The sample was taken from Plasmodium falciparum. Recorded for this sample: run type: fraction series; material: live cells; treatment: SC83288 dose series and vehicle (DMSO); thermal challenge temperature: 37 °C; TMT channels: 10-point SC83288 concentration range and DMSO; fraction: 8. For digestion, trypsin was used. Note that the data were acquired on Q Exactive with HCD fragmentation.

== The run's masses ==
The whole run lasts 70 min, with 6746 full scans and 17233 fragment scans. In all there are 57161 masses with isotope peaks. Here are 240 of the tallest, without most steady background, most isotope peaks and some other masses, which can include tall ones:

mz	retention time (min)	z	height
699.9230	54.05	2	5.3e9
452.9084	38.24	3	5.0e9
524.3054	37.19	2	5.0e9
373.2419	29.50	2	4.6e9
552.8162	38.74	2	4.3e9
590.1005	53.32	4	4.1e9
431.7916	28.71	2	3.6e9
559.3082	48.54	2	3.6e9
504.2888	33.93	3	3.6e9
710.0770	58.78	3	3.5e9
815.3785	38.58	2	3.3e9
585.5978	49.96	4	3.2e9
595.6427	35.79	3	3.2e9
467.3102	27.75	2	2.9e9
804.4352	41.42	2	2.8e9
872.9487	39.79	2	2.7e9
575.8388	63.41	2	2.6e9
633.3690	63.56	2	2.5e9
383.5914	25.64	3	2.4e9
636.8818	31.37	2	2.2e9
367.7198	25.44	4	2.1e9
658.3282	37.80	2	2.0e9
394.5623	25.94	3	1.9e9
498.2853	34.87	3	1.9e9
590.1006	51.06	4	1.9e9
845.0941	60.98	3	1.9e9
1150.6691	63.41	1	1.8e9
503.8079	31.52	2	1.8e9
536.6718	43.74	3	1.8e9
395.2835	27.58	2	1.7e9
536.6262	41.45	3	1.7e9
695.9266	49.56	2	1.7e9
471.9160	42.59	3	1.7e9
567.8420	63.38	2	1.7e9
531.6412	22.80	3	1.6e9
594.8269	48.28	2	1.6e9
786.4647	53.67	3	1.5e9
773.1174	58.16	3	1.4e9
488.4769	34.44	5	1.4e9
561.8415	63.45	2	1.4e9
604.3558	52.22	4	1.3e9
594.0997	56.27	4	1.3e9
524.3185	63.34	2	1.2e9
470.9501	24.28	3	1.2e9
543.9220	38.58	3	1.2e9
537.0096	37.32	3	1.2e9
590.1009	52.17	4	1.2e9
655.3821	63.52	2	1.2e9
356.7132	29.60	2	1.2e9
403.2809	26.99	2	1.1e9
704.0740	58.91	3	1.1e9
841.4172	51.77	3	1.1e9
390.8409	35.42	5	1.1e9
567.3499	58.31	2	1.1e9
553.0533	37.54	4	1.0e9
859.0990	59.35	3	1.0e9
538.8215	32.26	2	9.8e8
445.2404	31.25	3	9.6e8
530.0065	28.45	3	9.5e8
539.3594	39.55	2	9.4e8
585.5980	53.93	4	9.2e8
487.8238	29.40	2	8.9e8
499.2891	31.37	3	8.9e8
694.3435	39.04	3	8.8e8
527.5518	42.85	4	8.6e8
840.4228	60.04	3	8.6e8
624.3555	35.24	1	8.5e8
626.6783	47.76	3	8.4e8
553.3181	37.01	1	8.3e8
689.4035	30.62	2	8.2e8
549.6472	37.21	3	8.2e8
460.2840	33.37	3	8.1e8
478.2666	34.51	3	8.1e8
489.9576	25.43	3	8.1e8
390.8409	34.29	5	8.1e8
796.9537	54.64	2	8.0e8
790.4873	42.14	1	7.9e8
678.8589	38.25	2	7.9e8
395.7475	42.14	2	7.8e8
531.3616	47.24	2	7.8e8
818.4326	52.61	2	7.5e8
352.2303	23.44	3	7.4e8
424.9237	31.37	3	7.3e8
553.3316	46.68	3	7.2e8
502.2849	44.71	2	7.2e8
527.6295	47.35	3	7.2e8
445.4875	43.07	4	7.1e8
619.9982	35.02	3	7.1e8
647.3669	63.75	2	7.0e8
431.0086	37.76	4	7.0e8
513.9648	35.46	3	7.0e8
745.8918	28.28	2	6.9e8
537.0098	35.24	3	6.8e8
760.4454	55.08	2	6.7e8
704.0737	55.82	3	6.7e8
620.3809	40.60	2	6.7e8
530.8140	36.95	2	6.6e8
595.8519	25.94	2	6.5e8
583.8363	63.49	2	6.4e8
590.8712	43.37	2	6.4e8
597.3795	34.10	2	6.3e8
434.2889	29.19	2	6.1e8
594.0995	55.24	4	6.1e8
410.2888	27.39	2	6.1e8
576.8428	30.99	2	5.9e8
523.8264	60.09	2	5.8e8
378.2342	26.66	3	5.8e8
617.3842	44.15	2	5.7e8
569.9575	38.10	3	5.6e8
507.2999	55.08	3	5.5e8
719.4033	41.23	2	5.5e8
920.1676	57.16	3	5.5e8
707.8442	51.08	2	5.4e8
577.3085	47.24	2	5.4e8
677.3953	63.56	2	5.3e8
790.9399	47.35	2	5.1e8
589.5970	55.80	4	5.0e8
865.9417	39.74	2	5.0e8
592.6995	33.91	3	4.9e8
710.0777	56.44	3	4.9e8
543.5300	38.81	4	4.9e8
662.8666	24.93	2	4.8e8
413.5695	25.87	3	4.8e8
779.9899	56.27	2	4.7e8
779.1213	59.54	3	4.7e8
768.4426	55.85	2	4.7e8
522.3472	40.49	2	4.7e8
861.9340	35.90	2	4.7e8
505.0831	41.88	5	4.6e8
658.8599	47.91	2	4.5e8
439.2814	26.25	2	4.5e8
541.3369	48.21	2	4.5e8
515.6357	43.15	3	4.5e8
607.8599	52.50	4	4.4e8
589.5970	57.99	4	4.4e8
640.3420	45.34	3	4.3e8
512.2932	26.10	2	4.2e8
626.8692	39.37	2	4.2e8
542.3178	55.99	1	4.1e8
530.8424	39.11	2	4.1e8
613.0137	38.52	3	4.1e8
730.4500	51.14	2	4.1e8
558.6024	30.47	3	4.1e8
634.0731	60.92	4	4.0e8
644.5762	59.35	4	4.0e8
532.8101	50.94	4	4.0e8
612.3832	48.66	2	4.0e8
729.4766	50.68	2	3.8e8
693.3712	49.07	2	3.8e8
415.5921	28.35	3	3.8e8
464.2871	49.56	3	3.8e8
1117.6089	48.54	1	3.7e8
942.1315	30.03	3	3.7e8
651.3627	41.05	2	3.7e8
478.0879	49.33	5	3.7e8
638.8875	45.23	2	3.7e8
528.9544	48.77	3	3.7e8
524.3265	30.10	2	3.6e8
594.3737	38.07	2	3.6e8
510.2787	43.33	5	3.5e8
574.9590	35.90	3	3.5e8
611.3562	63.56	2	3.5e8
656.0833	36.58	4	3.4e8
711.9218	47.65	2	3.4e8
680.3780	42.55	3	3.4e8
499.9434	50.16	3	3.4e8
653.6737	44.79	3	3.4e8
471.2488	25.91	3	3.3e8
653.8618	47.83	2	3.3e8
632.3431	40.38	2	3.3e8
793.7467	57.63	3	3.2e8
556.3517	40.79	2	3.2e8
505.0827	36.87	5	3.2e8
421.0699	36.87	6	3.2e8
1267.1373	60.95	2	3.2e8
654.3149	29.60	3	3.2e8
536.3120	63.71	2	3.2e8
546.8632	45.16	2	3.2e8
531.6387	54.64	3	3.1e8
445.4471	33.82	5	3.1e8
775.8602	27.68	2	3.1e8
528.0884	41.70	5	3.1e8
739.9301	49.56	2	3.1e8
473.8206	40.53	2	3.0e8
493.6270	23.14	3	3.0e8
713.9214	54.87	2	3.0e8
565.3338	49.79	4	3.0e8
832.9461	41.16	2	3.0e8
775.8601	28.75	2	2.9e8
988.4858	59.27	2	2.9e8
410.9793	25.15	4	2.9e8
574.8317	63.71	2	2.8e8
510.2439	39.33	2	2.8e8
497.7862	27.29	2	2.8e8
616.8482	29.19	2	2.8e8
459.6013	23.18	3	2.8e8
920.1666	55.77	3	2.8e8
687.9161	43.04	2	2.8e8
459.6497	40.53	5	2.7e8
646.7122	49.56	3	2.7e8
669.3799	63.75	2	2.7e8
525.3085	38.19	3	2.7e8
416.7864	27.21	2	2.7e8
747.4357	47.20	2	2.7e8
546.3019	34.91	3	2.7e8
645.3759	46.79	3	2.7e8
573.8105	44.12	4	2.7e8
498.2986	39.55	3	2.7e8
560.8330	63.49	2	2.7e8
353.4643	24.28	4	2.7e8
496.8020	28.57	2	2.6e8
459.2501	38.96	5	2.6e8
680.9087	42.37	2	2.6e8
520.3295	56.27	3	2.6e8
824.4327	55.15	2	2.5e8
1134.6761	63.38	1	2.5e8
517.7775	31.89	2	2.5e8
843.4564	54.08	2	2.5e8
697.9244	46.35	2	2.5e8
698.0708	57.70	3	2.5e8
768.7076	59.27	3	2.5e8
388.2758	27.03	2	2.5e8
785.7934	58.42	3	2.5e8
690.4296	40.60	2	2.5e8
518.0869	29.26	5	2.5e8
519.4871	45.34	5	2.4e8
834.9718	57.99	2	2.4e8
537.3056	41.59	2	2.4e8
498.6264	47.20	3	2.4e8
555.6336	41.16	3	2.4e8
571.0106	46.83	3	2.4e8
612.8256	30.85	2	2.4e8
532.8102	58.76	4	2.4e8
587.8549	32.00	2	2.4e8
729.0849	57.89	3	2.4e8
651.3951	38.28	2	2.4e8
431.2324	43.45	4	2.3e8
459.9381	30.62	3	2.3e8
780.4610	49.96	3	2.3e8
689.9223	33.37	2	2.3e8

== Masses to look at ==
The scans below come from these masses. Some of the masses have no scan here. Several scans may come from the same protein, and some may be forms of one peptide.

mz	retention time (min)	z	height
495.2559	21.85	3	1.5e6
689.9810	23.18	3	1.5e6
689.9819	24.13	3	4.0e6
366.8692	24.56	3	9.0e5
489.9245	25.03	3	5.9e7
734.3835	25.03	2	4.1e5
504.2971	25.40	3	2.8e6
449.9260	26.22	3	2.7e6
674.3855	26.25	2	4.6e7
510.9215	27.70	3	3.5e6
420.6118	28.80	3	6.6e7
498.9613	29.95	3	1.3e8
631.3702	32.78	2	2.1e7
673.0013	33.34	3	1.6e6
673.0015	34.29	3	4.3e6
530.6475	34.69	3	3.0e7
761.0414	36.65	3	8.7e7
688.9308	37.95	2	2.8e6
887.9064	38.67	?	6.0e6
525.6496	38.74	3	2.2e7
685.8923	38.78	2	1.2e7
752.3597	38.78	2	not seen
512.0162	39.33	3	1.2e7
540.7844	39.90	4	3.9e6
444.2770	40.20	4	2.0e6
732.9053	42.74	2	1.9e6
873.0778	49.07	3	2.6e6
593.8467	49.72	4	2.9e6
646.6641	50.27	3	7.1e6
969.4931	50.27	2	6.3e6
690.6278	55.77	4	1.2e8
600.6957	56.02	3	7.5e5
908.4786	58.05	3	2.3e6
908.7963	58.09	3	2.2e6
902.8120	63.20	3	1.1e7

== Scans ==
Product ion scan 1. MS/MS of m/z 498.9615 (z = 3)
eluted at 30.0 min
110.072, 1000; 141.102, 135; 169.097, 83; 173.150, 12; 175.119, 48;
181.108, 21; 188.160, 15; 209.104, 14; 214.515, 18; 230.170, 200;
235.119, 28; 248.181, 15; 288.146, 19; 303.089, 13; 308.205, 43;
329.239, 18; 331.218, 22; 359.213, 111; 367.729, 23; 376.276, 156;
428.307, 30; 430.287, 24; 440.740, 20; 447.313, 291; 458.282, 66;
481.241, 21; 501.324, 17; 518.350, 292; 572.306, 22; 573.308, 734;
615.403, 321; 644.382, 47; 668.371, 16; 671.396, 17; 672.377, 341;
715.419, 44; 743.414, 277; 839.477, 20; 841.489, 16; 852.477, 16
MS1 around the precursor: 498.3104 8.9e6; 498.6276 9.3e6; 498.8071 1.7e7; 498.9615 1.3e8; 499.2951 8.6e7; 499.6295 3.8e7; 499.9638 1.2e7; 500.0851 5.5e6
What each peak is: immonium H 110.072, internal-PA-CO 141.102, internal-PA 169.097, internal-AH-CO 181.108, internal-AH 209.104, whole tag 230.170, internal-HP 235.119, y4++ 308.205, a1 331.218, b1 359.213, y1 376.276, a2 430.287, b6++ 440.740, y2 447.313, b2 458.282, y3-NH3 501.324, y3 518.350, b3 573.308, y4 615.403, a4 644.382, b4 672.377, a5 715.419, b5 743.414
Best match: [TMT6plex]-EVDVAHPAAK[TMT6plex]
Confidence in the match: 0.99

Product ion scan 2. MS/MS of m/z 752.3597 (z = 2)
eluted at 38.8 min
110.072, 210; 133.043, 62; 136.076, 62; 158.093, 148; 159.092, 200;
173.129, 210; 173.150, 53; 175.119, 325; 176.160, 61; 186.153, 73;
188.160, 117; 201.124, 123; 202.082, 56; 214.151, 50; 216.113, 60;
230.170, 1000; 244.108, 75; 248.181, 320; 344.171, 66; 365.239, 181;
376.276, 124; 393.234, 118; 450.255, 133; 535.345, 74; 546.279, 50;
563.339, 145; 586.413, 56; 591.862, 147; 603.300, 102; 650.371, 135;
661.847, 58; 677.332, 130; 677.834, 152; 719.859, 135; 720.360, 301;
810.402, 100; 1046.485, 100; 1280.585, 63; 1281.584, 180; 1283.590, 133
What each peak is: immonium C(cam) 133.043, immonium Y 136.076, y1-NH3 158.093, immonium W 159.092, y1 175.119, whole tag 230.170, y2-NH3 344.171, a1 365.239, b1 393.234, b2 450.255, a3 535.345, y4 546.279, b3 563.339, b4 650.371, p-CH4SO++ 719.859, p-CH4SO++ isotope 720.360, b5 810.402, y9-CH4SO 1046.485
Best match: [TMT6plex]-YGLSC[Carbamidomethyl]M[Oxidation]QGWR as its M+1 isotope
Confidence in the match: 0.99

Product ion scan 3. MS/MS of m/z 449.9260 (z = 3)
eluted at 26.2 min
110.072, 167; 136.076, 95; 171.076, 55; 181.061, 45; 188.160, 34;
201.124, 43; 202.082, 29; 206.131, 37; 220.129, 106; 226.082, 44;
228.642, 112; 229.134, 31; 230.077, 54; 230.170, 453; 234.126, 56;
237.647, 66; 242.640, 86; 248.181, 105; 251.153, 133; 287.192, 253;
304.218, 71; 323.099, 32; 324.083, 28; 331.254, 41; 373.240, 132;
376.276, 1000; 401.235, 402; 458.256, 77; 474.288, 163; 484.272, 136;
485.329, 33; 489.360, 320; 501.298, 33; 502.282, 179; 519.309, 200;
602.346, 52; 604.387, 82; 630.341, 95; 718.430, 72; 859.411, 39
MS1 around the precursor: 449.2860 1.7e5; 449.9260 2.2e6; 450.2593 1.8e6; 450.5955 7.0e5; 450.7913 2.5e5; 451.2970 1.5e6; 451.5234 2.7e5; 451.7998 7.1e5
What each peak is: internal-ND-CO 202.082, internal-ND 230.077, whole tag 230.170, b1 287.192, a2 373.240, y1 376.276, b2 401.235, a3 474.288, b3-H2O 484.272, y2 489.360, b3 502.282, a4 602.346, y3 604.387, b4 630.341, y4 718.430, b6 859.411
Best match: [TMT6plex]-GNTQNDIK[TMT6plex]
Confidence in the match: 0.99

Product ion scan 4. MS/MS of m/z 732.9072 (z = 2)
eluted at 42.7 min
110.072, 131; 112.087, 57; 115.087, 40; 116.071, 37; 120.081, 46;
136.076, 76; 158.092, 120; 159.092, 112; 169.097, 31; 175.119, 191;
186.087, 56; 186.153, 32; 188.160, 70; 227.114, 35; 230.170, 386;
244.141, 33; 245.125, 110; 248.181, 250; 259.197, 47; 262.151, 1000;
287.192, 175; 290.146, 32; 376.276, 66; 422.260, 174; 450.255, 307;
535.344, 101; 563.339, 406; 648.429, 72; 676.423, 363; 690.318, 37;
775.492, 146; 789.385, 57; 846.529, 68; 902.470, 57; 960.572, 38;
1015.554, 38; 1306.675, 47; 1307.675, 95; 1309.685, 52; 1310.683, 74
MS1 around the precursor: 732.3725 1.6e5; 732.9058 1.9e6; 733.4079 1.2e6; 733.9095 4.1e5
What each peak is: immonium R-NH3 112.087, immonium Y 136.076, y1-NH3 158.092, y1 175.119, internal-AN 186.087, whole tag 230.170, y2-H2O 244.141, y2-NH3 245.125, a1 259.197, y2 262.151, b1 287.192, a2 422.260, b2 450.255, a3 535.344, b3 563.339, a4 648.429, b4 676.423, y7 690.318, b5 775.492, y8 789.385, b6 846.529, y9 902.470, b7 960.572, y10 1015.554
Best match: [TMT6plex]-GYLIVANAGDSR
Confidence in the match: 0.99

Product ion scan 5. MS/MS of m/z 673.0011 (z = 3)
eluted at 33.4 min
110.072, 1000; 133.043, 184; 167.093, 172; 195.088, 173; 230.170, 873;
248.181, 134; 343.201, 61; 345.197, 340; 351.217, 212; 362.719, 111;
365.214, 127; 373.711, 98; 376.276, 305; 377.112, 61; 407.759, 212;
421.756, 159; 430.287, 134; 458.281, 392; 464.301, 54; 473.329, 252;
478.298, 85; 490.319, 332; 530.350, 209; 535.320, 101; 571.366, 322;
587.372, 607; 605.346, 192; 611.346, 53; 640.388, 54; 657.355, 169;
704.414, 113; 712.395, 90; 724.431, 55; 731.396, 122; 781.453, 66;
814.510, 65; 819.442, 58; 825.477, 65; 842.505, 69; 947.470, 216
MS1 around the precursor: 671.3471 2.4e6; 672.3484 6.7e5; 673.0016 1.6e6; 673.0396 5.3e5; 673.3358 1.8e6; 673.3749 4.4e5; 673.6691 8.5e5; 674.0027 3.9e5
What each peak is: immonium H 110.072, immonium C(cam) 133.043, internal-GH-CO 167.093, internal-GH 195.088, whole tag 230.170, b1 345.197, y5++ 362.719, y1 376.276, internal-C[Carbamidomethyl]TN[Deamidated] 377.112, a2 430.287, b2 458.281, y2 473.329, y3 530.350, b3 571.366, y4 587.372, y5 724.431, b4 731.396, y6 781.453, b6 947.470
Best match: [TMT6plex]-DIIC[Carbamidomethyl]TN[Deamidated]C[Carbamidomethyl]EGHGGPK[TMT6plex]
Confidence in the match: 0.98

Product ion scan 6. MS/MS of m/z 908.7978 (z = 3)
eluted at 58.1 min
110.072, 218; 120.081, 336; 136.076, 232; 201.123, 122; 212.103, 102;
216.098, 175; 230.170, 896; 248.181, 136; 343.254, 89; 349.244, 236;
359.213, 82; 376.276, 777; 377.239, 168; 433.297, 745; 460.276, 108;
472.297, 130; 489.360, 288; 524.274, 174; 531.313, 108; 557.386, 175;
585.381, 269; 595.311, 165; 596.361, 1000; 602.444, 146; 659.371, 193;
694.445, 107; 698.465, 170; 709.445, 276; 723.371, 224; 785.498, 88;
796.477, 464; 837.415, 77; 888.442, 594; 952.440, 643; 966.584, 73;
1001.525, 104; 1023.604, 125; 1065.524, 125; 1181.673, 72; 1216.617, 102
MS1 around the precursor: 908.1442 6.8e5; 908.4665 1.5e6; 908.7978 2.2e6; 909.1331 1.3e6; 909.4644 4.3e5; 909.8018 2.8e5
What each peak is: whole tag 230.170, b1 359.213, y1 376.276, b2 472.297, y2 489.360, a3 557.386, b3 585.381, y3 602.444, b4 698.465, b5 785.498
Best match: [TMT6plex]-ELLLSSM[Oxidation]EEEQ[Deamidated]N[Deamidated]IDEDIIK[TMT6plex]
Confidence in the match: 0.75

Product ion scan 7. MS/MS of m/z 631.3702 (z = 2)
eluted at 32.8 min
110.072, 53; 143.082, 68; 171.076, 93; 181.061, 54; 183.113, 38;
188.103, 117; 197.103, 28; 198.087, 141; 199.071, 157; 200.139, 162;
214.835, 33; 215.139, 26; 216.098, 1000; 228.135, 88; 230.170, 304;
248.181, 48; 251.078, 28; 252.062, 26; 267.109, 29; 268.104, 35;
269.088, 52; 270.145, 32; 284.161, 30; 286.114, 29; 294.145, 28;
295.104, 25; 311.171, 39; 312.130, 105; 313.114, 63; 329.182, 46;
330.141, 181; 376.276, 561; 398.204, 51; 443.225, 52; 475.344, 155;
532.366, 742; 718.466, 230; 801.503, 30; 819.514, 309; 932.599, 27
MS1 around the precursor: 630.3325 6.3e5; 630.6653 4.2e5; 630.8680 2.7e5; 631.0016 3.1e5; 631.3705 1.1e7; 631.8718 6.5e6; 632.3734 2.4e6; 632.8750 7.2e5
What each peak is: a2 188.103, b2-H2O 198.087, b2-NH3 199.071, internal-NI-CO 200.139, internal-IT 215.139, b2 216.098, internal-NI 228.135, whole tag 230.170, internal-TNI-H2O 311.171, b3-H2O 312.130, b3-NH3 313.114, internal-TNI 329.182, b3 330.141, y1 376.276, b4 443.225, y2 475.344, y3 532.366, y5 718.466, y6-H2O 801.503, y6 819.514, y7 932.599
Best match: NTNITSVGVK[TMT6plex]
Confidence in the match: 0.99

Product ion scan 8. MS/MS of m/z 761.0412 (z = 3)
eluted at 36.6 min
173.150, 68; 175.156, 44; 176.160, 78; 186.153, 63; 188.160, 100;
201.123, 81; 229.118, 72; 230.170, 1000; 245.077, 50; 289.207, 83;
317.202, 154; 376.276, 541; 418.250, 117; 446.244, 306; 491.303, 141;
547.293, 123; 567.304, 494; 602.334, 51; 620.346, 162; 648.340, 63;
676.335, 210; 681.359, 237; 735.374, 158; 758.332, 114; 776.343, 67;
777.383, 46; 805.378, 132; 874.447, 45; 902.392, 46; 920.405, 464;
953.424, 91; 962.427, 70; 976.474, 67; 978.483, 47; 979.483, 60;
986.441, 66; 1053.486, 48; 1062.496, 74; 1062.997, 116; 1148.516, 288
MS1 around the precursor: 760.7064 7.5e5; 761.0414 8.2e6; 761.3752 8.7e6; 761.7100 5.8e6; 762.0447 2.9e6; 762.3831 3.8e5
What each peak is: internal-DL-CO 201.123, internal-DL 229.118, whole tag 230.170, internal-ED 245.077, a1 289.207, b1 317.202, y1 376.276, a2 418.250, b2 446.244, y2 491.303, b3 547.293, y7++ 567.304, y3-H2O 602.334, y3 620.346, a4 648.340, b4 676.335, y9++ 681.359, y4 735.374, a5 777.383, b5 805.378, y5-NH3 874.447, b6-H2O 902.392, b6 920.405, b14++ 953.424, b8 1148.516
Best match: [TMT6plex]-SETEEDLDLERDEDK[TMT6plex]
Confidence in the match: 0.99

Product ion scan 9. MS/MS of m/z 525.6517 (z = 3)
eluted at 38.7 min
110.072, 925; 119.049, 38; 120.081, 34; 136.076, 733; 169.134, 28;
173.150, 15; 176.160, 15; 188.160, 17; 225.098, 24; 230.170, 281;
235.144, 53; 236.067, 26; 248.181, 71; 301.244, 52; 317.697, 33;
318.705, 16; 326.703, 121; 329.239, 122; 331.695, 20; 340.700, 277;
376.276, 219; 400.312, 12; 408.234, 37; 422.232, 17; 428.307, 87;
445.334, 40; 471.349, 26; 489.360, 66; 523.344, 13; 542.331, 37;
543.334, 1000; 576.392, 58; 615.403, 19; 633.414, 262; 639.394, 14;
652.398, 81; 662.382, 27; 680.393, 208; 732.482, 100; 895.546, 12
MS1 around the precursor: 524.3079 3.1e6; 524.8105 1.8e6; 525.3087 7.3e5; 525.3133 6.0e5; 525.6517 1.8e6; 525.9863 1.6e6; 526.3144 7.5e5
What each peak is: immonium H 110.072, immonium Y 136.076, whole tag 230.170, a1 301.244, b1 329.239, b4-H2O++ 331.695, b4++ 340.700, y1 376.276, a2 400.312, b5++ 422.232, b2 428.307, y2-H2O 471.349, y2 489.360, b3 543.334, y3 576.392, y4-H2O 615.403, y4 633.414, a4 652.398, b4-H2O 662.382, b4 680.393, y5 732.482, y6 895.546
Best match: [TMT6plex]-VVDHYVGSLK[TMT6plex]
Confidence in the match: 0.90

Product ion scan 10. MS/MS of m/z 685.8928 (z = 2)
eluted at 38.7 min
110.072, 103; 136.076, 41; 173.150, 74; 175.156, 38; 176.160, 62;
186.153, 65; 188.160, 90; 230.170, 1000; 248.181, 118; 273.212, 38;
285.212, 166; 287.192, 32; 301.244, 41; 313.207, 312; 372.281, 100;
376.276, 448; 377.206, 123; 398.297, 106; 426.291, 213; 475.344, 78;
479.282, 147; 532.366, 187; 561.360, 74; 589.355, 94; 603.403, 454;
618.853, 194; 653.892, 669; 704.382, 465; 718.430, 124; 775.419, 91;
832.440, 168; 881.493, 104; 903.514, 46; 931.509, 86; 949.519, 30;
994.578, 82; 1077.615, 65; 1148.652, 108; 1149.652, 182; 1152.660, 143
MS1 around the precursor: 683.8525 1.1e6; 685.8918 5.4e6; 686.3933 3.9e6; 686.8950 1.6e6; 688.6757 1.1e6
What each peak is: immonium Y 136.076, whole tag 230.170, y1 376.276, b1 377.206, b2-CH4SO 426.291, y2 475.344, y3 532.366, b3-CH4SO 589.355, y4 603.403, p-CH4SO++ 653.892, b4-CH4SO 704.382, y5 718.430, b5-CH4SO 775.419, b6-CH4SO 832.440, y6 881.493, b7-CH4SO 931.509, y7 994.578
Best match: [TMT6plex]-M[Oxidation]LYDAGVK[TMT6plex]
Confidence in the match: 0.99

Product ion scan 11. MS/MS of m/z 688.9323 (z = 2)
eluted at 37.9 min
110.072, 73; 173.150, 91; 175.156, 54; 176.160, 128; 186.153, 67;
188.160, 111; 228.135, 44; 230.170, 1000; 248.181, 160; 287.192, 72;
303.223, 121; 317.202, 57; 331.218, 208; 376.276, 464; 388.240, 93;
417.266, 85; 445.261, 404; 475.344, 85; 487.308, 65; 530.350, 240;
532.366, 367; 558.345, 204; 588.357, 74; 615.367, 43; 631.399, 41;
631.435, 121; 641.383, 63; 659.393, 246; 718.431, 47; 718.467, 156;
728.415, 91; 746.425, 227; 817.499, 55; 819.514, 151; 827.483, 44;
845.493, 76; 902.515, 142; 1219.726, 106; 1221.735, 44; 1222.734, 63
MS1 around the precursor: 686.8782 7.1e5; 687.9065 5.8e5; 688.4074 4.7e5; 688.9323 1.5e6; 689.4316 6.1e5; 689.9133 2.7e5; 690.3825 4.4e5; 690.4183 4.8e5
Relative to scan 7, this peptide measures about 115.12 Da heavier. The peaks in common include scan 7's y1, y2, y3, y5 and y6. Moved by the same mass: that scan's b2 to 331.218 (b1 here), b3 to 445.261 (b2 here), b4 to 558.345 (b3 here).
What each peak is: internal-NI 228.135, whole tag 230.170, a1 303.223, b1 331.218, y1 376.276, a2 417.266, b2 445.261, y2 475.344, a3 530.350, y3 532.366, b3 558.345, a4 631.399, y4 631.435, b4-H2O 641.383, b4 659.393, a5 718.431, y5 718.467, b5-H2O 728.415, b5 746.425, a6 817.499, y6 819.514, b6-H2O 827.483, b6 845.493, b7 902.515
Best match: [TMT6plex]-TNITSVGVK[TMT6plex]
Confidence in the match: 0.99

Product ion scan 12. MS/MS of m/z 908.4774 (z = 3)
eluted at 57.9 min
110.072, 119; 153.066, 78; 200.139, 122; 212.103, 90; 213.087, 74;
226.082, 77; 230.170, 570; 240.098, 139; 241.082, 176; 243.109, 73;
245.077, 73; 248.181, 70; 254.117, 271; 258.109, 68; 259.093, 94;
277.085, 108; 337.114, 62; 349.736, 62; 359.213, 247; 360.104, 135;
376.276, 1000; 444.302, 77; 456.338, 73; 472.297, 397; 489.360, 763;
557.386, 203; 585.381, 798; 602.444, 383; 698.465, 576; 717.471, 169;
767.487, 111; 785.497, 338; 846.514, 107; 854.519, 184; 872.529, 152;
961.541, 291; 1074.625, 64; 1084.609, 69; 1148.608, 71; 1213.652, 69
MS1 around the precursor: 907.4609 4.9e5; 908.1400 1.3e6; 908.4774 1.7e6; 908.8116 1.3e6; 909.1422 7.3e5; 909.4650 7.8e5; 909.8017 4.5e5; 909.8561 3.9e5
What each peak is: whole tag 230.170, internal-EQ-H2O 240.098, internal-EE-H2O 241.082, internal-QN 243.109, internal-DE 245.077, internal-EQ 258.109, internal-EE 259.093, internal-M[Oxidation]E 277.085, b1 359.213, internal-DED 360.104, y1 376.276, a2 444.302, b2 472.297, y2 489.360, a3 557.386, b3 585.381, y3 602.444, b4 698.465, y4 717.471, b5-H2O 767.487, b5 785.497, y5 846.514, b6-H2O 854.519, b6 872.529, y6 961.541, y7 1074.625, b8-CH4SO 1084.609, b8 1148.608, b9-CH4SO 1213.652
Best match: [TMT6plex]-ELLLSSM[Oxidation]EEEQNIDEDIIK[TMT6plex] as its M+1 isotope
Confidence in the match: 0.99

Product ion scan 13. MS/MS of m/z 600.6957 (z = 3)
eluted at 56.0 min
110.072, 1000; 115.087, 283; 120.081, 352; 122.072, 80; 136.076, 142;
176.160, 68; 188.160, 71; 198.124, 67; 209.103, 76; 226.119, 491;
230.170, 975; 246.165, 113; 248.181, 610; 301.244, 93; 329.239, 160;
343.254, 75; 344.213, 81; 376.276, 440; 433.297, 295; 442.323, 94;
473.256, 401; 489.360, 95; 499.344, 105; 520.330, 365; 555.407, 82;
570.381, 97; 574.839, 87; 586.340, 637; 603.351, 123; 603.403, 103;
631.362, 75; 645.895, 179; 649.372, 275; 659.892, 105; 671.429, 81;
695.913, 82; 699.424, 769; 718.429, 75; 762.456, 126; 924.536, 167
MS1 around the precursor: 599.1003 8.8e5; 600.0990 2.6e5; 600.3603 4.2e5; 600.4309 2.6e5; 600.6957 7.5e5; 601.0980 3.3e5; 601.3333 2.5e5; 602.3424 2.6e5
What each peak is: whole tag 230.170, b1 344.213, y1 376.276, y2 433.297, b2 473.256, y3 520.330, b3 586.340, y4-H2O 631.362, y4 649.372, a4 671.429, b4 699.424, y5 762.456, b6 924.536
Best match: [TMT6plex]-NELLPQILESGK[TMT6plex] as its M+1 isotope
Confidence in the match: 0.99

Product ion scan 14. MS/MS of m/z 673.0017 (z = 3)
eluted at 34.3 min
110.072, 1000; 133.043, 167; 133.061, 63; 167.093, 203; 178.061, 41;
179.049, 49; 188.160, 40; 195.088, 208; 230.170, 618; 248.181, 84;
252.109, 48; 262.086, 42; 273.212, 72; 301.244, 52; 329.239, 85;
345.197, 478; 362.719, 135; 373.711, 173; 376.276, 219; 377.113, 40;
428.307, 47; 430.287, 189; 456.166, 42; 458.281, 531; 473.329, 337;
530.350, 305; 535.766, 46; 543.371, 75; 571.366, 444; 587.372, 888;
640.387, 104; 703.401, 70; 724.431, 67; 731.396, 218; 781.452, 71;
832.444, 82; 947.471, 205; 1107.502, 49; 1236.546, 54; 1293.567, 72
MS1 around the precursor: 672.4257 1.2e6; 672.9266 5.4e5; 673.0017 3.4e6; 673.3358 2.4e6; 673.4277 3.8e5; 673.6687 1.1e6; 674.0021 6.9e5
Same precursor as scan 5. Shared peaks include scan 5's b6, y1, y2, y3, y4, y5, y5++ and y6.
What each peak is: immonium H 110.072, immonium C(cam) 133.043, internal-GH-CO 167.093, internal-GH 195.088, whole tag 230.170, internal-GHG 252.109, internal-C[Carbamidomethyl]T 262.086, b1 345.197, y5++ 362.719, y1 376.276, internal-C[Carbamidomethyl]TN[Deamidated] 377.113, a2 430.287, b2 458.281, y2 473.329, y3 530.350, y8++ 535.766, a3 543.371, b3 571.366, y4 587.372, a4 703.401, y5 724.431, b4 731.396, y6 781.452, b5 832.444, b6 947.471, b7 1107.502, b8 1236.546, b9 1293.567
Best match: [TMT6plex]-DIIC[Carbamidomethyl]TN[Deamidated]C[Carbamidomethyl]EGHGGPK[TMT6plex]
Confidence in the match: 0.99

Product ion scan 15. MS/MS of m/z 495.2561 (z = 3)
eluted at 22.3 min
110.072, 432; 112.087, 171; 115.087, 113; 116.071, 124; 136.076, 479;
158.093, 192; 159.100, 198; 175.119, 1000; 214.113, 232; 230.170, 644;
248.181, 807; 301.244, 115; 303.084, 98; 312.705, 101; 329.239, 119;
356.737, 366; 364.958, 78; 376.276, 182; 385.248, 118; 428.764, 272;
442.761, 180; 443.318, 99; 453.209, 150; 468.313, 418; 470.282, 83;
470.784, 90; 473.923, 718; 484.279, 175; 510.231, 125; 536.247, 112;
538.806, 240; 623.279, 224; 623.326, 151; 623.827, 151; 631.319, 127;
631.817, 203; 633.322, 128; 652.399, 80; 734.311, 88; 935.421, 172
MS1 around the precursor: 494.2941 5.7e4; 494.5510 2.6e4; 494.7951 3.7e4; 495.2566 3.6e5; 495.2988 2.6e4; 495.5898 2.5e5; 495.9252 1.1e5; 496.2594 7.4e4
What each peak is: immonium R-NH3 112.087, immonium Y 136.076, y1-NH3 158.093, y1 175.119, whole tag 230.170, a1 301.244, b1 329.239, b6++ 442.761, y3 453.209, b2-NH3 468.313, p-CH4SO+++ 473.923, y4-CH4SO 536.247, y5-CH4SO 623.279, b4-NH3 652.399, y8-CH4SO 935.421
Best match: [TMT6plex]-VRPSQSM[Oxidation]YDR
Confidence in the match: 0.65

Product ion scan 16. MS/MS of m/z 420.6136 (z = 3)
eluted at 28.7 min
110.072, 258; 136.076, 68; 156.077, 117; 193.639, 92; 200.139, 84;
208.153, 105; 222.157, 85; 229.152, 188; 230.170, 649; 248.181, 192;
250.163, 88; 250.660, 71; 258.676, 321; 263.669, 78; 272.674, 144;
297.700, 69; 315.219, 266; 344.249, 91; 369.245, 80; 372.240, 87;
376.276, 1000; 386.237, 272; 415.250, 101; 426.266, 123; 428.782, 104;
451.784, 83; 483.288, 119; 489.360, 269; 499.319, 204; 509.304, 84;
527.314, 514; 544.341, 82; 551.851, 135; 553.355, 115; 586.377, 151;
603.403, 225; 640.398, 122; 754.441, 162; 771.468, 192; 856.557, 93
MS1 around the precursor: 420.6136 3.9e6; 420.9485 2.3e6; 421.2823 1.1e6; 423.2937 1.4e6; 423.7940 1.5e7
What each peak is: b1++ 193.639, whole tag 230.170, b3-H2O++ 263.669, b3++ 272.674, y1 376.276, b5++ 386.237, b2-NH3 426.266, y2 489.360, b3-NH3 527.314, b3 544.341, y3-NH3 586.377, y3 603.403, b4-NH3 640.398, b5-NH3 754.441, b5 771.468
Best match: [TMT6plex]-RGTINIK[TMT6plex]
Confidence in the match: 0.95

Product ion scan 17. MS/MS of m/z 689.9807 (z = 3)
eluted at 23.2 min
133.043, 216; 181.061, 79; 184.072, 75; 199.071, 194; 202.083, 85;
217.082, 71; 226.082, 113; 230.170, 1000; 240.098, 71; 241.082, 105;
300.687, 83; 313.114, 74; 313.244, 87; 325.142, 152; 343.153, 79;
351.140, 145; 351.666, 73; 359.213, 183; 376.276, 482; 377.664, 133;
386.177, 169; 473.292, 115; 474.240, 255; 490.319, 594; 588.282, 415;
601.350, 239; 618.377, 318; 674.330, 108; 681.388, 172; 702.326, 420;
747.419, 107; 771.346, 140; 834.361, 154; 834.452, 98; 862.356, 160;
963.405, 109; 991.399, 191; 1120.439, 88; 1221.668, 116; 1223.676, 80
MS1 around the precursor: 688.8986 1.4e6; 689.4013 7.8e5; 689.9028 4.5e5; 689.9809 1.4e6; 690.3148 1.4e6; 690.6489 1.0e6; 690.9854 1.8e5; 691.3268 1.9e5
What each peak is: immonium C(cam) 133.043, internal-NS-H2O 184.072, internal-SE-H2O 199.071, internal-NS 202.083, internal-SE 217.082, whole tag 230.170, b1 359.213, y1 376.276, y2-NH3 473.292, b2 474.240, y2 490.319, b3 588.282, y3-NH3 601.350, y3 618.377, a4 674.330, b4 702.326, y4 747.419, a5 834.361, y5 834.452, b5 862.356, a6 963.405, b6 991.399, b7 1120.439
Best match: [TMT6plex]-EN[Deamidated]NNC[Carbamidomethyl]EENSEQNK[TMT6plex]
Confidence in the match: 0.95

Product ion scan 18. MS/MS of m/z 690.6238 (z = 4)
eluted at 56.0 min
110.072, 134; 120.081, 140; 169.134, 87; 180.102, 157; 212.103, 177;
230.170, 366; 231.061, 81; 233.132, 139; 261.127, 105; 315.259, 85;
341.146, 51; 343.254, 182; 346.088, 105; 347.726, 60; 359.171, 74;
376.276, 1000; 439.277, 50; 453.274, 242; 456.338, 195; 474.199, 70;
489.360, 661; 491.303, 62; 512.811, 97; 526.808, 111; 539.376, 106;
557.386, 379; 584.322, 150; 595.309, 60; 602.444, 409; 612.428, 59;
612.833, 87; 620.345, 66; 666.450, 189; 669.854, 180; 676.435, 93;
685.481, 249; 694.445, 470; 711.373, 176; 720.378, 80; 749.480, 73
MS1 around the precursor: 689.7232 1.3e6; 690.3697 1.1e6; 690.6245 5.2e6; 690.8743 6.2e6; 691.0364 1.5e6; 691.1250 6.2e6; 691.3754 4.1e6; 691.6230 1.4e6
What each peak is: immonium H 110.072, immonium F 120.081, internal-PN 212.103, whole tag 230.170, internal-DN[Deamidated] 231.061, internal-IM[Oxidation]-CO 233.132, internal-IM[Oxidation] 261.127, a1 315.259, b1 343.254, internal-DN[Deamidated]D 346.088, b4++ 347.726, internal-PNF 359.171, y1 376.276, b6++ 453.274, b2 456.338, internal-PNFN[Deamidated] 474.199, y2 489.360, b7++ 526.808, b3-H2O 539.376, b3 557.386, b8++ 584.322, y3 602.444, b9++ 612.833, a4 666.450, b10++ 669.854, b4-H2O 676.435, y4-CH4SO 685.481, b4 694.445, b11-H2O++ 711.373, b11++ 720.378, y4 749.480
Best match: [TMT6plex]-IITHPNFN[Deamidated]GNTLDN[Deamidated]DIM[Oxidation]LIK[TMT6plex]
Confidence in the match: 0.90

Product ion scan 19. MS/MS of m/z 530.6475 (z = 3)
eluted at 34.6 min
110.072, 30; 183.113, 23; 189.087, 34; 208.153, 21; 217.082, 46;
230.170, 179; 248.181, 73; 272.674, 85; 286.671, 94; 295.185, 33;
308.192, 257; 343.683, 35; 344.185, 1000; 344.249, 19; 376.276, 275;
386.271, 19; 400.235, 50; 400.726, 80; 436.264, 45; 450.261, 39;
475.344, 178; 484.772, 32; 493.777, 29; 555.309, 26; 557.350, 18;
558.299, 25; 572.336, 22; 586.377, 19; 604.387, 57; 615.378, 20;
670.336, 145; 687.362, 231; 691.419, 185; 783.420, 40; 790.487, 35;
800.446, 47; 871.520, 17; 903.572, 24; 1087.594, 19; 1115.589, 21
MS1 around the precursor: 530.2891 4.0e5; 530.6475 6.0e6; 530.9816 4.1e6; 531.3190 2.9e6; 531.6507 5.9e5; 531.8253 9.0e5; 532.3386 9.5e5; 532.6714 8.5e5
What each peak is: internal-SE-CO 189.087, internal-SE 217.082, whole tag 230.170, b3++ 286.671, b4++ 344.185, y1 376.276, b1 386.271, b5++ 400.726, b6++ 450.261, y2 475.344, b7-H2O++ 484.772, b7++ 493.777, b3-NH3 555.309, b8++ 558.299, b3 572.336, y3-H2O 586.377, y3 604.387, b4-NH3 670.336, b4 687.362, y4 691.419, b5-NH3 783.420, y5 790.487, b5 800.446, y6 903.572, a8 1087.594, b8 1115.589
Best match: [TMT6plex]-RGEDIVSEVK[TMT6plex]
Confidence in the match: 0.99

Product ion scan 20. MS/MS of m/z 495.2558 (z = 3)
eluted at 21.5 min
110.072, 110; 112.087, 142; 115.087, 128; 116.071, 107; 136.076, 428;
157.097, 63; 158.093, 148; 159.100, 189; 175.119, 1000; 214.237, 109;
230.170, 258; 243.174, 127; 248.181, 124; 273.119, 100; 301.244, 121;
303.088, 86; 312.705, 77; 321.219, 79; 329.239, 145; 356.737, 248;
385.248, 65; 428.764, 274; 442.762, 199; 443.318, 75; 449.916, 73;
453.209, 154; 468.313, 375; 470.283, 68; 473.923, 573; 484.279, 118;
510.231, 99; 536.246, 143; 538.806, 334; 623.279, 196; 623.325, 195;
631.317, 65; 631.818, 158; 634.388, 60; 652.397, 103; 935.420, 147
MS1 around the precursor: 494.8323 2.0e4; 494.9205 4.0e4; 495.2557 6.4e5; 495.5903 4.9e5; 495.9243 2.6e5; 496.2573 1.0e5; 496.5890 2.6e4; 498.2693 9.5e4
What each peak is: immonium R-NH3 112.087, immonium Y 136.076, y1-NH3 158.093, y1 175.119, whole tag 230.170, b2++ 243.174, y2-NH3 273.119, a1 301.244, b1 329.239, b6++ 442.762, y3 453.209, b2-NH3 468.313, p-CH4SO+++ 473.923, y4-CH4SO 536.246, y5-CH4SO 623.279, b4-NH3 652.397, y8-CH4SO 935.420
Best match: [TMT6plex]-VRPSQSM[Oxidation]YDR
Confidence in the match: 0.99

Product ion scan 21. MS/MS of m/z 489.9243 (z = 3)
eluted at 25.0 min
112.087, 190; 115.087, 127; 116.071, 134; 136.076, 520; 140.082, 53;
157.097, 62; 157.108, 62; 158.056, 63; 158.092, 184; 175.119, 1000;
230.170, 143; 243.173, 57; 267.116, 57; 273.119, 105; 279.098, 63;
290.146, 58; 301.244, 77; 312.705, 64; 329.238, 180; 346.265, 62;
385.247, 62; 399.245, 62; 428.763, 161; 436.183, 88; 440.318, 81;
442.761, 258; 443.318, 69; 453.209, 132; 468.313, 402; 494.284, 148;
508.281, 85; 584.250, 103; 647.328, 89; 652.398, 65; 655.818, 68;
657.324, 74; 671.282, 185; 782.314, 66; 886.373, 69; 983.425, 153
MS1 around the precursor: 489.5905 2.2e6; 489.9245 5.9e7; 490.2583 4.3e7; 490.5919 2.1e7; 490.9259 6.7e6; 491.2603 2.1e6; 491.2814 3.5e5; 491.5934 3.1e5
Against scan 20, this peptide measures about 15.99 Da lighter. Shared peaks include scan 20's b1, b2++, b6++, y1 and y3.
What each peak is: immonium R-NH3 112.087, immonium Y 136.076, y1-H2O 157.108, y1-NH3 158.092, y1 175.119, whole tag 230.170, b2++ 243.173, y2-NH3 273.119, internal-YD 279.098, y2 290.146, a1 301.244, b1 329.238, b5++ 399.245, y3-NH3 436.183, b6++ 442.761, y3 453.209, b2-NH3 468.313, b7++ 508.281, y4 584.250, b9++ 647.328, b4-NH3 652.398, y5 671.282, y6-NH3 782.314, y7 886.373, y8 983.425
Best match: [TMT6plex]-VRPSQSMYDR
Confidence in the match: 0.99

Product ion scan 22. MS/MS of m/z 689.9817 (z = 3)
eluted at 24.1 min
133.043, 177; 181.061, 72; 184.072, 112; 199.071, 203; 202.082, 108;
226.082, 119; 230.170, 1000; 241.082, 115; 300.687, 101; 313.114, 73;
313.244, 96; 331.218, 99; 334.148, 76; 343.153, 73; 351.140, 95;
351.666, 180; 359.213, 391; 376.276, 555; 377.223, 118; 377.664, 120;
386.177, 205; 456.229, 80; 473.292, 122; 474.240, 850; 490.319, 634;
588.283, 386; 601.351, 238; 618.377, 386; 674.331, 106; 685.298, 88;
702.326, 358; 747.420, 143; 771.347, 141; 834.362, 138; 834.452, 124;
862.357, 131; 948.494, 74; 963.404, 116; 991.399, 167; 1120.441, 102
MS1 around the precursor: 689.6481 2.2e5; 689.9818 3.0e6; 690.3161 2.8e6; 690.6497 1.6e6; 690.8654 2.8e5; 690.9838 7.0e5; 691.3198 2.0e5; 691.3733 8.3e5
Same precursor as scan 17. Recurring here: scan 17's b5, b6, b7, y1, y2, y3, y4 and y5.
What each peak is: immonium C(cam) 133.043, internal-NS-H2O 184.072, internal-NS 202.082, whole tag 230.170, a1 331.218, b1 359.213, y1 376.276, b2-H2O 456.229, y2-NH3 473.292, b2 474.240, y2 490.319, b3 588.283, y3-NH3 601.351, y3 618.377, a4 674.331, b4-NH3 685.298, b4 702.326, y4 747.420, a5 834.362, y5 834.452, b5 862.357, y6 948.494, a6 963.404, b6 991.399, b7 1120.441
Best match: [TMT6plex]-EN[Deamidated]NNC[Carbamidomethyl]EENSEQNK[TMT6plex]
Confidence in the match: 0.98

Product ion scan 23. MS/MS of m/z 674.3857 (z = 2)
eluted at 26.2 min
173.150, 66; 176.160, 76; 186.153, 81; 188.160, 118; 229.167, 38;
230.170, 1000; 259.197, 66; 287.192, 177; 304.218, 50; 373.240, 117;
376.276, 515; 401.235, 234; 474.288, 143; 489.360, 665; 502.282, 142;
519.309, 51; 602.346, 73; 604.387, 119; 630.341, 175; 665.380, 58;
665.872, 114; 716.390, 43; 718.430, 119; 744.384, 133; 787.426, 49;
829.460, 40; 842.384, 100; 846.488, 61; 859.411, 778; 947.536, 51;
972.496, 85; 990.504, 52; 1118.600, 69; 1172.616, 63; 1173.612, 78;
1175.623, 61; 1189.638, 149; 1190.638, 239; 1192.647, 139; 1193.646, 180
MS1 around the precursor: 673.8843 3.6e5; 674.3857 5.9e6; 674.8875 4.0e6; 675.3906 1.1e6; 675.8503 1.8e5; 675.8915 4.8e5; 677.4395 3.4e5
The same neutral mass as scan 3, in a different charge state and at about the same time. Shared peaks include that scan's b2, b3, b4, b6, y1, y2, y3 and y4.
What each peak is: whole tag 230.170, a1 259.197, b1 287.192, a2 373.240, y1 376.276, b2 401.235, a3 474.288, y2 489.360, b3 502.282, a4 602.346, y3 604.387, b4 630.341, p-H2O++ 665.380, p-NH3++ 665.872, a5 716.390, y4 718.430, b5 744.384, y5-NH3 829.460, b6-NH3 842.384, y5 846.488, b6 859.411, y6 947.536, b7 972.496
Best match: [TMT6plex]-GNTQNDIK[TMT6plex]
Confidence in the match: 0.99

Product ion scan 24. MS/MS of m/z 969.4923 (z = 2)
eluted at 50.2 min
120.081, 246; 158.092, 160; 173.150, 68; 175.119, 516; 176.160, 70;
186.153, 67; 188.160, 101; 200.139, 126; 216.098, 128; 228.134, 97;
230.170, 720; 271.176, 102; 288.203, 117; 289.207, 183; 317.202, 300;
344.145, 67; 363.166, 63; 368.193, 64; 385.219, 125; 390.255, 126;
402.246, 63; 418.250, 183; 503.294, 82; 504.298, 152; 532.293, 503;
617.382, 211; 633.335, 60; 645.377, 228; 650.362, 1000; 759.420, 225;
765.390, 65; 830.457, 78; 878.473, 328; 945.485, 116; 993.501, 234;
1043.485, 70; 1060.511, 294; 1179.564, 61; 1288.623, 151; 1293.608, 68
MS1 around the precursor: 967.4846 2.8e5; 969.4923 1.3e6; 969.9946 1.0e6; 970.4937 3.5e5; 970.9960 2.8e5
What each peak is: immonium F 120.081, y1-NH3 158.092, y1 175.119, internal-NL-CO 200.139, internal-TN 216.098, internal-NL 228.134, whole tag 230.170, y2-NH3 271.176, y2 288.203, a1 289.207, b1 317.202, internal-DDI 344.145, internal-FTN 363.166, y3-NH3 385.219, a2 390.255, y3 402.246, b2 418.250, y4 503.294, a3 504.298, b3 532.293, a4 617.382, y5-NH3 633.335, b4 645.377, y5 650.362, b5 759.420, y6 765.390, b6 830.457, y7 878.473, b7 945.485, y8 993.501, b8-NH3 1043.485, b8 1060.511, y10 1179.564, b10 1288.623, y11 1293.608
Best match: [TMT6plex]-STNLNADDIDFTNLR
Confidence in the match: 0.99

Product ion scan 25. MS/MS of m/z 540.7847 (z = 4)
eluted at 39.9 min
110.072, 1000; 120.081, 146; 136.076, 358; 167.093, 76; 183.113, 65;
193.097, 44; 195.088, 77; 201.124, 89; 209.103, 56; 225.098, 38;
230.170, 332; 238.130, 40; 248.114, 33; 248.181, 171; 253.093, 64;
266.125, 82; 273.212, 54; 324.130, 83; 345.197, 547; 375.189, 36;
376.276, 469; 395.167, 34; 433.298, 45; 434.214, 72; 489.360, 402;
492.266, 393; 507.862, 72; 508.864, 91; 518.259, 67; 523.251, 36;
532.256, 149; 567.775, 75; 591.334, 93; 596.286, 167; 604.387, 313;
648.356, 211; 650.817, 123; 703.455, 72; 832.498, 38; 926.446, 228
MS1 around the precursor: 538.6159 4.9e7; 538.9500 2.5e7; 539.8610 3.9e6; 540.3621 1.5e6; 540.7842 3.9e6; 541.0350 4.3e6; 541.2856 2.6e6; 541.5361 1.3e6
What each peak is: immonium H 110.072, immonium F 120.081, immonium Y 136.076, internal-GH-CO 167.093, internal-GH 195.088, internal-HA 209.103, internal-DH-CO 225.098, whole tag 230.170, internal-DH 253.093, internal-HAG 266.125, internal-DHA 324.130, b1 345.197, y1 376.276, internal-AGHE 395.167, y2 489.360, b2 492.266, b7-H2O++ 523.251, b7++ 532.256, b8++ 567.775, b3 591.334, b9++ 596.286, y3 604.387, b4 648.356, y4 703.455, y5 832.498, b6 926.446
Best match: [TMT6plex]-DFVGYDHAGHEVDLK[TMT6plex]
Confidence in the match: 0.99

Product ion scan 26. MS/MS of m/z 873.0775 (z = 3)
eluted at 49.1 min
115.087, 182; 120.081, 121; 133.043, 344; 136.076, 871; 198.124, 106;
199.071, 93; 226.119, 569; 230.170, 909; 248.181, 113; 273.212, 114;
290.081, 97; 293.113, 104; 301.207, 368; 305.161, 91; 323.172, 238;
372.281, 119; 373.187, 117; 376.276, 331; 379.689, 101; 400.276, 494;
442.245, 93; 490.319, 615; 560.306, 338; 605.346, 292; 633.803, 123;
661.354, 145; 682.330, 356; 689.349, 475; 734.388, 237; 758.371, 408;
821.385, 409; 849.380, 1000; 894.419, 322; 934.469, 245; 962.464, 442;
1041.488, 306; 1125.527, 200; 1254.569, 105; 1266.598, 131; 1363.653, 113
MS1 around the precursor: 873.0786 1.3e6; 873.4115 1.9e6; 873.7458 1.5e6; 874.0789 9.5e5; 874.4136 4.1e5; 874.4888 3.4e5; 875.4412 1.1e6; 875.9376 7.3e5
What each peak is: immonium F 120.081, immonium C(cam) 133.043, immonium Y 136.076, internal-PQ-CO 198.124, internal-PQ 226.119, whole tag 230.170, a1 273.212, internal-C[Carbamidomethyl]E 290.081, internal-YE 293.113, b1 301.207, internal-PPQ 323.172, a2 372.281, internal-PQF 373.187, y1 376.276, b2 400.276, y2 490.319, b3 560.306, y3 605.346, y8++ 633.803, a4 661.354, y9++ 682.330, b4 689.349, y4 734.388, a5 821.385, b5 849.380, y5 894.419, a6 934.469, b6 962.464, y6 1041.488, b7 1125.527, b8 1254.569, y8 1266.598, y9 1363.653
Best match: [TMT6plex]-AVC[Carbamidomethyl]EC[Carbamidomethyl]IYEPPQFC[Carbamidomethyl]EDNK[TMT6plex]
Confidence in the match: 0.99

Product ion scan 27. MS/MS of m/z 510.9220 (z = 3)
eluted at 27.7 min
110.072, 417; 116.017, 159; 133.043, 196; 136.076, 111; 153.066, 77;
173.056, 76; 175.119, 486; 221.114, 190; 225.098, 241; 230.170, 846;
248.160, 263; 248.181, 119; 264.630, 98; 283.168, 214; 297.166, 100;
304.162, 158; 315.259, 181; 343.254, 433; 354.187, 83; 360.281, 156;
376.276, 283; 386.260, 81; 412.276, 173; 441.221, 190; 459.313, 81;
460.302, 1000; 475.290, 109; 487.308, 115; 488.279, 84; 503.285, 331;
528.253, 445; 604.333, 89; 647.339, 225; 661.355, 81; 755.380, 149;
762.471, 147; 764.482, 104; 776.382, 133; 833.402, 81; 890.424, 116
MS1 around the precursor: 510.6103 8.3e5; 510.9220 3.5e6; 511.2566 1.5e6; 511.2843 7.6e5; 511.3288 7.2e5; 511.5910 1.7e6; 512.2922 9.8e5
What each peak is: immonium H 110.072, immonium C(cam) 133.043, internal-GD 173.056, y1 175.119, y3++ 221.114, internal-SH 225.098, whole tag 230.170, y4++ 264.630, y2 304.162, a1 315.259, b1 343.254, y3 441.221, a2 475.290, b2 503.285, y4 528.253, b3 604.333, b4 661.355, y7 755.380, b5 776.382, b6 833.402, b7 890.424
Best match: [TMT6plex]-LC[Carbamidomethyl]TGDGGLSHER
Confidence in the match: 0.99

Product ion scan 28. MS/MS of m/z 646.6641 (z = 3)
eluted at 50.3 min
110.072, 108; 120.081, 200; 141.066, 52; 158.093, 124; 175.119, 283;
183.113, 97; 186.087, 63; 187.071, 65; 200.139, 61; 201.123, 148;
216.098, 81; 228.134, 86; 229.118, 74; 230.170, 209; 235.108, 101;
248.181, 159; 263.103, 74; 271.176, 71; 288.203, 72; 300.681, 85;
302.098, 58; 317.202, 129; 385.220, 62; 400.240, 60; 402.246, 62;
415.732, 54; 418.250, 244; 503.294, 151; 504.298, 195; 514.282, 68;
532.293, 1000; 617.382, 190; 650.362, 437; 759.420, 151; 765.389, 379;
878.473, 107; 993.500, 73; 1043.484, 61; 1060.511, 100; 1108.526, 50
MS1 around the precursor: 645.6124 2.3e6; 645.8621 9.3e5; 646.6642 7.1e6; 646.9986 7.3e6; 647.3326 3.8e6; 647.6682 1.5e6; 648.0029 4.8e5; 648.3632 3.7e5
Same neutral mass as scan 24, at another charge and at about the same time. The peaks in common include that scan's y1, y2, y3, y4, y5, y6, y7 and y8.
What each peak is: immonium F 120.081, y1-NH3 158.093, y1 175.119, internal-NA 186.087, internal-AD 187.071, internal-NL-CO 200.139, internal-DI-CO 201.123, internal-TN 216.098, internal-NL 228.134, internal-DI 229.118, whole tag 230.170, internal-DF-CO 235.108, internal-DF 263.103, y2-NH3 271.176, y2 288.203, internal-ADD 302.098, b1 317.202, y3-NH3 385.220, b2-H2O 400.240, y3 402.246, b2 418.250, y4 503.294, a3 504.298, b3-H2O 514.282, b3 532.293, y5 650.362, b5 759.420, y6 765.389, y7 878.473, y8 993.500, b8-NH3 1043.484, b8 1060.511, y9 1108.526
Best match: [TMT6plex]-STNLNADDIDFTNLR
Confidence in the match: 0.99

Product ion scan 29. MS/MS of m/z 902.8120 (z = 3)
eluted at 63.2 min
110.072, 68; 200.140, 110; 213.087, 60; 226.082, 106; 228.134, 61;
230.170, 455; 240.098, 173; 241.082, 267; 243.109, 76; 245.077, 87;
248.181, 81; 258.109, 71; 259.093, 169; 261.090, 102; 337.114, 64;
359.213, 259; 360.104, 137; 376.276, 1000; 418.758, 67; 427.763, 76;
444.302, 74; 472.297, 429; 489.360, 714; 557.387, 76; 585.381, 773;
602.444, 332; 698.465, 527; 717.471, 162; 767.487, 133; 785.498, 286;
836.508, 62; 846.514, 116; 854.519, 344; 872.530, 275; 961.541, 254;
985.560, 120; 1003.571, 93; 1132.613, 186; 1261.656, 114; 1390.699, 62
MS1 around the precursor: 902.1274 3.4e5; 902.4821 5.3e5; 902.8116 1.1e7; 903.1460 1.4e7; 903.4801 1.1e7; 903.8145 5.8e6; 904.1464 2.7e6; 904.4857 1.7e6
What each peak is: internal-NI-CO 200.140, internal-NI 228.134, whole tag 230.170, internal-EQ-H2O 240.098, internal-EE-H2O 241.082, internal-QN 243.109, internal-DE 245.077, internal-EQ 258.109, internal-EE 259.093, internal-ME 261.090, b1 359.213, internal-DED 360.104, y1 376.276, a2 444.302, b2 472.297, y2 489.360, a3 557.387, b3 585.381, y3 602.444, b4 698.465, y4 717.471, b5-H2O 767.487, b5 785.498, y5 846.514, b6-H2O 854.519, b6 872.530, y6 961.541, b7-H2O 985.560, b7 1003.571, b8 1132.613, b9 1261.656, b10 1390.699
Best match: [TMT6plex]-ELLLSSMEEEQNIDEDIIK[TMT6plex]
Confidence in the match: 0.99

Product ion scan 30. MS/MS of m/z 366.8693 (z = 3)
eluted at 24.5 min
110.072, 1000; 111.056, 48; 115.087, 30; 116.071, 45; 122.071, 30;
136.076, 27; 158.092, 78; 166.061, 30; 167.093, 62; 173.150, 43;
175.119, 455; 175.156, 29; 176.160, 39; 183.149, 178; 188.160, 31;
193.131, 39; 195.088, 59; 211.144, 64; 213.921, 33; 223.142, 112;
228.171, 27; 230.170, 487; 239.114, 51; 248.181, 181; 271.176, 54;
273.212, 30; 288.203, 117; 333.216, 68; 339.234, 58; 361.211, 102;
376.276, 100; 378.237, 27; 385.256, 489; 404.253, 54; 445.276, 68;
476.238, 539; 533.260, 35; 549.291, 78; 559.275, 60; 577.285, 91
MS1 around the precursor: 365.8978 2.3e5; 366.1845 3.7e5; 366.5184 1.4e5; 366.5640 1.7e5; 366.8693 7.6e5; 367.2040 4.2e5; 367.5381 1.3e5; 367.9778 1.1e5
What each peak is: immonium H 110.072, y1-NH3 158.092, y1 175.119, internal-PI-CO 183.149, y3++ 193.131, internal-PI 211.144, whole tag 230.170, internal-TH 239.114, y2-NH3 271.176, y2 288.203, a1 333.216, b1 361.211, y3 385.256, b2 476.238, a3 549.291, b3-H2O 559.275, b3 577.285
Best match: [TMT6plex]-MDTHPIR
Confidence in the match: 0.98

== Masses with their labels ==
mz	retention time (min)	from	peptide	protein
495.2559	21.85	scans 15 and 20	[TMT6plex]-VRPSQSM[Oxidation]YDR	Proteasome subunit alpha type-6, putative (Q8IAR3)
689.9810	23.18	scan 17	[TMT6plex]-EN[Deamidated]NNC[Carbamidomethyl]EENSEQNK[TMT6plex]	protein-serine/threonine phosphatase (Q8IHY0)
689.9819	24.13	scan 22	[TMT6plex]-EN[Deamidated]NNC[Carbamidomethyl]EENSEQNK[TMT6plex]	protein-serine/threonine phosphatase (Q8IHY0)
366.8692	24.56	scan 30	[TMT6plex]-MDTHPIR	ADA
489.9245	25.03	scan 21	[TMT6plex]-VRPSQSMYDR	Proteasome subunit alpha type-6, putative (Q8IAR3)
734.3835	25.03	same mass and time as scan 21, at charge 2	[TMT6plex]-VRPSQSMYDR	Proteasome subunit alpha type-6, putative (Q8IAR3)
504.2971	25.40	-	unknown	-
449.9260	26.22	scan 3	[TMT6plex]-GNTQNDIK[TMT6plex]	protein-serine/threonine phosphatase (Q8IHY0)
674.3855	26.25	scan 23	[TMT6plex]-GNTQNDIK[TMT6plex]	protein-serine/threonine phosphatase (Q8IHY0)
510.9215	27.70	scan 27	[TMT6plex]-LC[Carbamidomethyl]TGDGGLSHER	ADA
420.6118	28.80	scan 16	[TMT6plex]-RGTINIK[TMT6plex]	Endoplasmic reticulum chaperone GRP170 (C0H5H0)
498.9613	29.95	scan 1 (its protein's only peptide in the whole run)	[TMT6plex]-EVDVAHPAAK[TMT6plex]	T-complex protein 1 subunit gamma (Q8I5C4) (rests on one peptide)
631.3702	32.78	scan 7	NTNITSVGVK[TMT6plex]	Proteasome subunit alpha type-6, putative (Q8IAR3)
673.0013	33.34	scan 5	[TMT6plex]-DIIC[Carbamidomethyl]TN[Deamidated]C[Carbamidomethyl]EGHGGPK[TMT6plex]	HSP40, subfamily A (Q8IL88)
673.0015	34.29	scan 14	[TMT6plex]-DIIC[Carbamidomethyl]TN[Deamidated]C[Carbamidomethyl]EGHGGPK[TMT6plex]	HSP40, subfamily A (Q8IL88)
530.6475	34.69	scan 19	[TMT6plex]-RGEDIVSEVK[TMT6plex]	HSP40, subfamily A (Q8IL88)
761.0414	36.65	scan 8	[TMT6plex]-SETEEDLDLERDEDK[TMT6plex]	protein-serine/threonine phosphatase (Q8IHY0)
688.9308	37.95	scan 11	[TMT6plex]-TNITSVGVK[TMT6plex]	Proteasome subunit alpha type-6, putative (Q8IAR3)
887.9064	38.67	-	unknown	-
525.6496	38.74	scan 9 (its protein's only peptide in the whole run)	[TMT6plex]-VVDHYVGSLK[TMT6plex]	Uncharacterized protein (Q8I490) (rests on one peptide)
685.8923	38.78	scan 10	[TMT6plex]-M[Oxidation]LYDAGVK[TMT6plex]	ADA
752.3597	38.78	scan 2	[TMT6plex]-YGLSC[Carbamidomethyl]M[Oxidation]QGWR as its M+1 isotope	protein-serine/threonine phosphatase (Q8IHY0)
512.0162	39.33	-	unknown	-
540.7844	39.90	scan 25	[TMT6plex]-DFVGYDHAGHEVDLK[TMT6plex]	ADA
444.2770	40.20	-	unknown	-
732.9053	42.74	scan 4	[TMT6plex]-GYLIVANAGDSR	protein-serine/threonine phosphatase (Q8IHY0)
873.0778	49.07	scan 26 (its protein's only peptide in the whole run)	[TMT6plex]-AVC[Carbamidomethyl]EC[Carbamidomethyl]IYEPPQFC[Carbamidomethyl]EDNK[TMT6plex]	Nuclear protein localization protein 4, putative (Q8I426) (rests on one peptide)
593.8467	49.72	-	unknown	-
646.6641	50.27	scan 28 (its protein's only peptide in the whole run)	[TMT6plex]-STNLNADDIDFTNLR	PF11_0207 (rests on one peptide)
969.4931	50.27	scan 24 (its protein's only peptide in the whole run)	[TMT6plex]-STNLNADDIDFTNLR	PF11_0207 (rests on one peptide)
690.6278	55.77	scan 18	[TMT6plex]-IITHPNFN[Deamidated]GNTLDN[Deamidated]DIM[Oxidation]LIK[TMT6plex]	Trypsin (P00761) of Sus scrofa, a contaminant
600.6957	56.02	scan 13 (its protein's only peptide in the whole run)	[TMT6plex]-NELLPQILESGK[TMT6plex] as its M+1 isotope	Nuclear protein localization protein 4, putative (Q8I426) (rests on one peptide)
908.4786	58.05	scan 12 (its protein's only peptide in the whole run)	[TMT6plex]-ELLLSSM[Oxidation]EEEQNIDEDIIK[TMT6plex] as its M+1 isotope	Transcription elongation factor s-II, putative (Q8IBV2) (rests on one peptide)
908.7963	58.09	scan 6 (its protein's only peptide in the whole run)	[TMT6plex]-ELLLSSM[Oxidation]EEEQ[Deamidated]N[Deamidated]IDEDIIK[TMT6plex] (uncertain)	Transcription elongation factor s-II, putative (Q8IBV2), if the peptide is right (rests on one peptide)
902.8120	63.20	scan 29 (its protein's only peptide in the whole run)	[TMT6plex]-ELLLSSMEEEQNIDEDIIK[TMT6plex]	Transcription elongation factor s-II, putative (Q8IBV2) (rests on one peptide)

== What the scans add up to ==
- Scans 2, 3, 4, 8, 17, 22 and 23: 5 peptides of protein-serine/threonine phosphatase (PF3D7_1138500, Q8IHY0). These scans cover residues 27-36, 327-339, 448-455, 640-651 and 839-853 of its 924 residues.
- Scans 5, 14 and 19: 2 peptides of HSP40, subfamily A (PF3D7_1437900, Q8IL88). These scans cover residues 118-127 and 146-159 of its 424 residues.
- Scans 7, 11, 20 and 21: 3 peptides of Proteasome subunit alpha type-6, putative (PF3D7_0807500, Q8IAR3). These scans cover residues 2-11 and 34-43 of its 260 residues. Scan 15 may belong here too.
- Scans 10, 25, 27 and 30: 4 peptides of Adenosine deaminase (ADA, Q8IJA9). These scans cover residues 172-183, 197-211 and 294-308 of its 367 residues.
- Scans 13 and 26: 2 peptides of Nuclear protein localization protein 4, putative (PF3D7_0507700, Q8I426). These scans cover residues 276-292 and 412-423 of its 531 residues.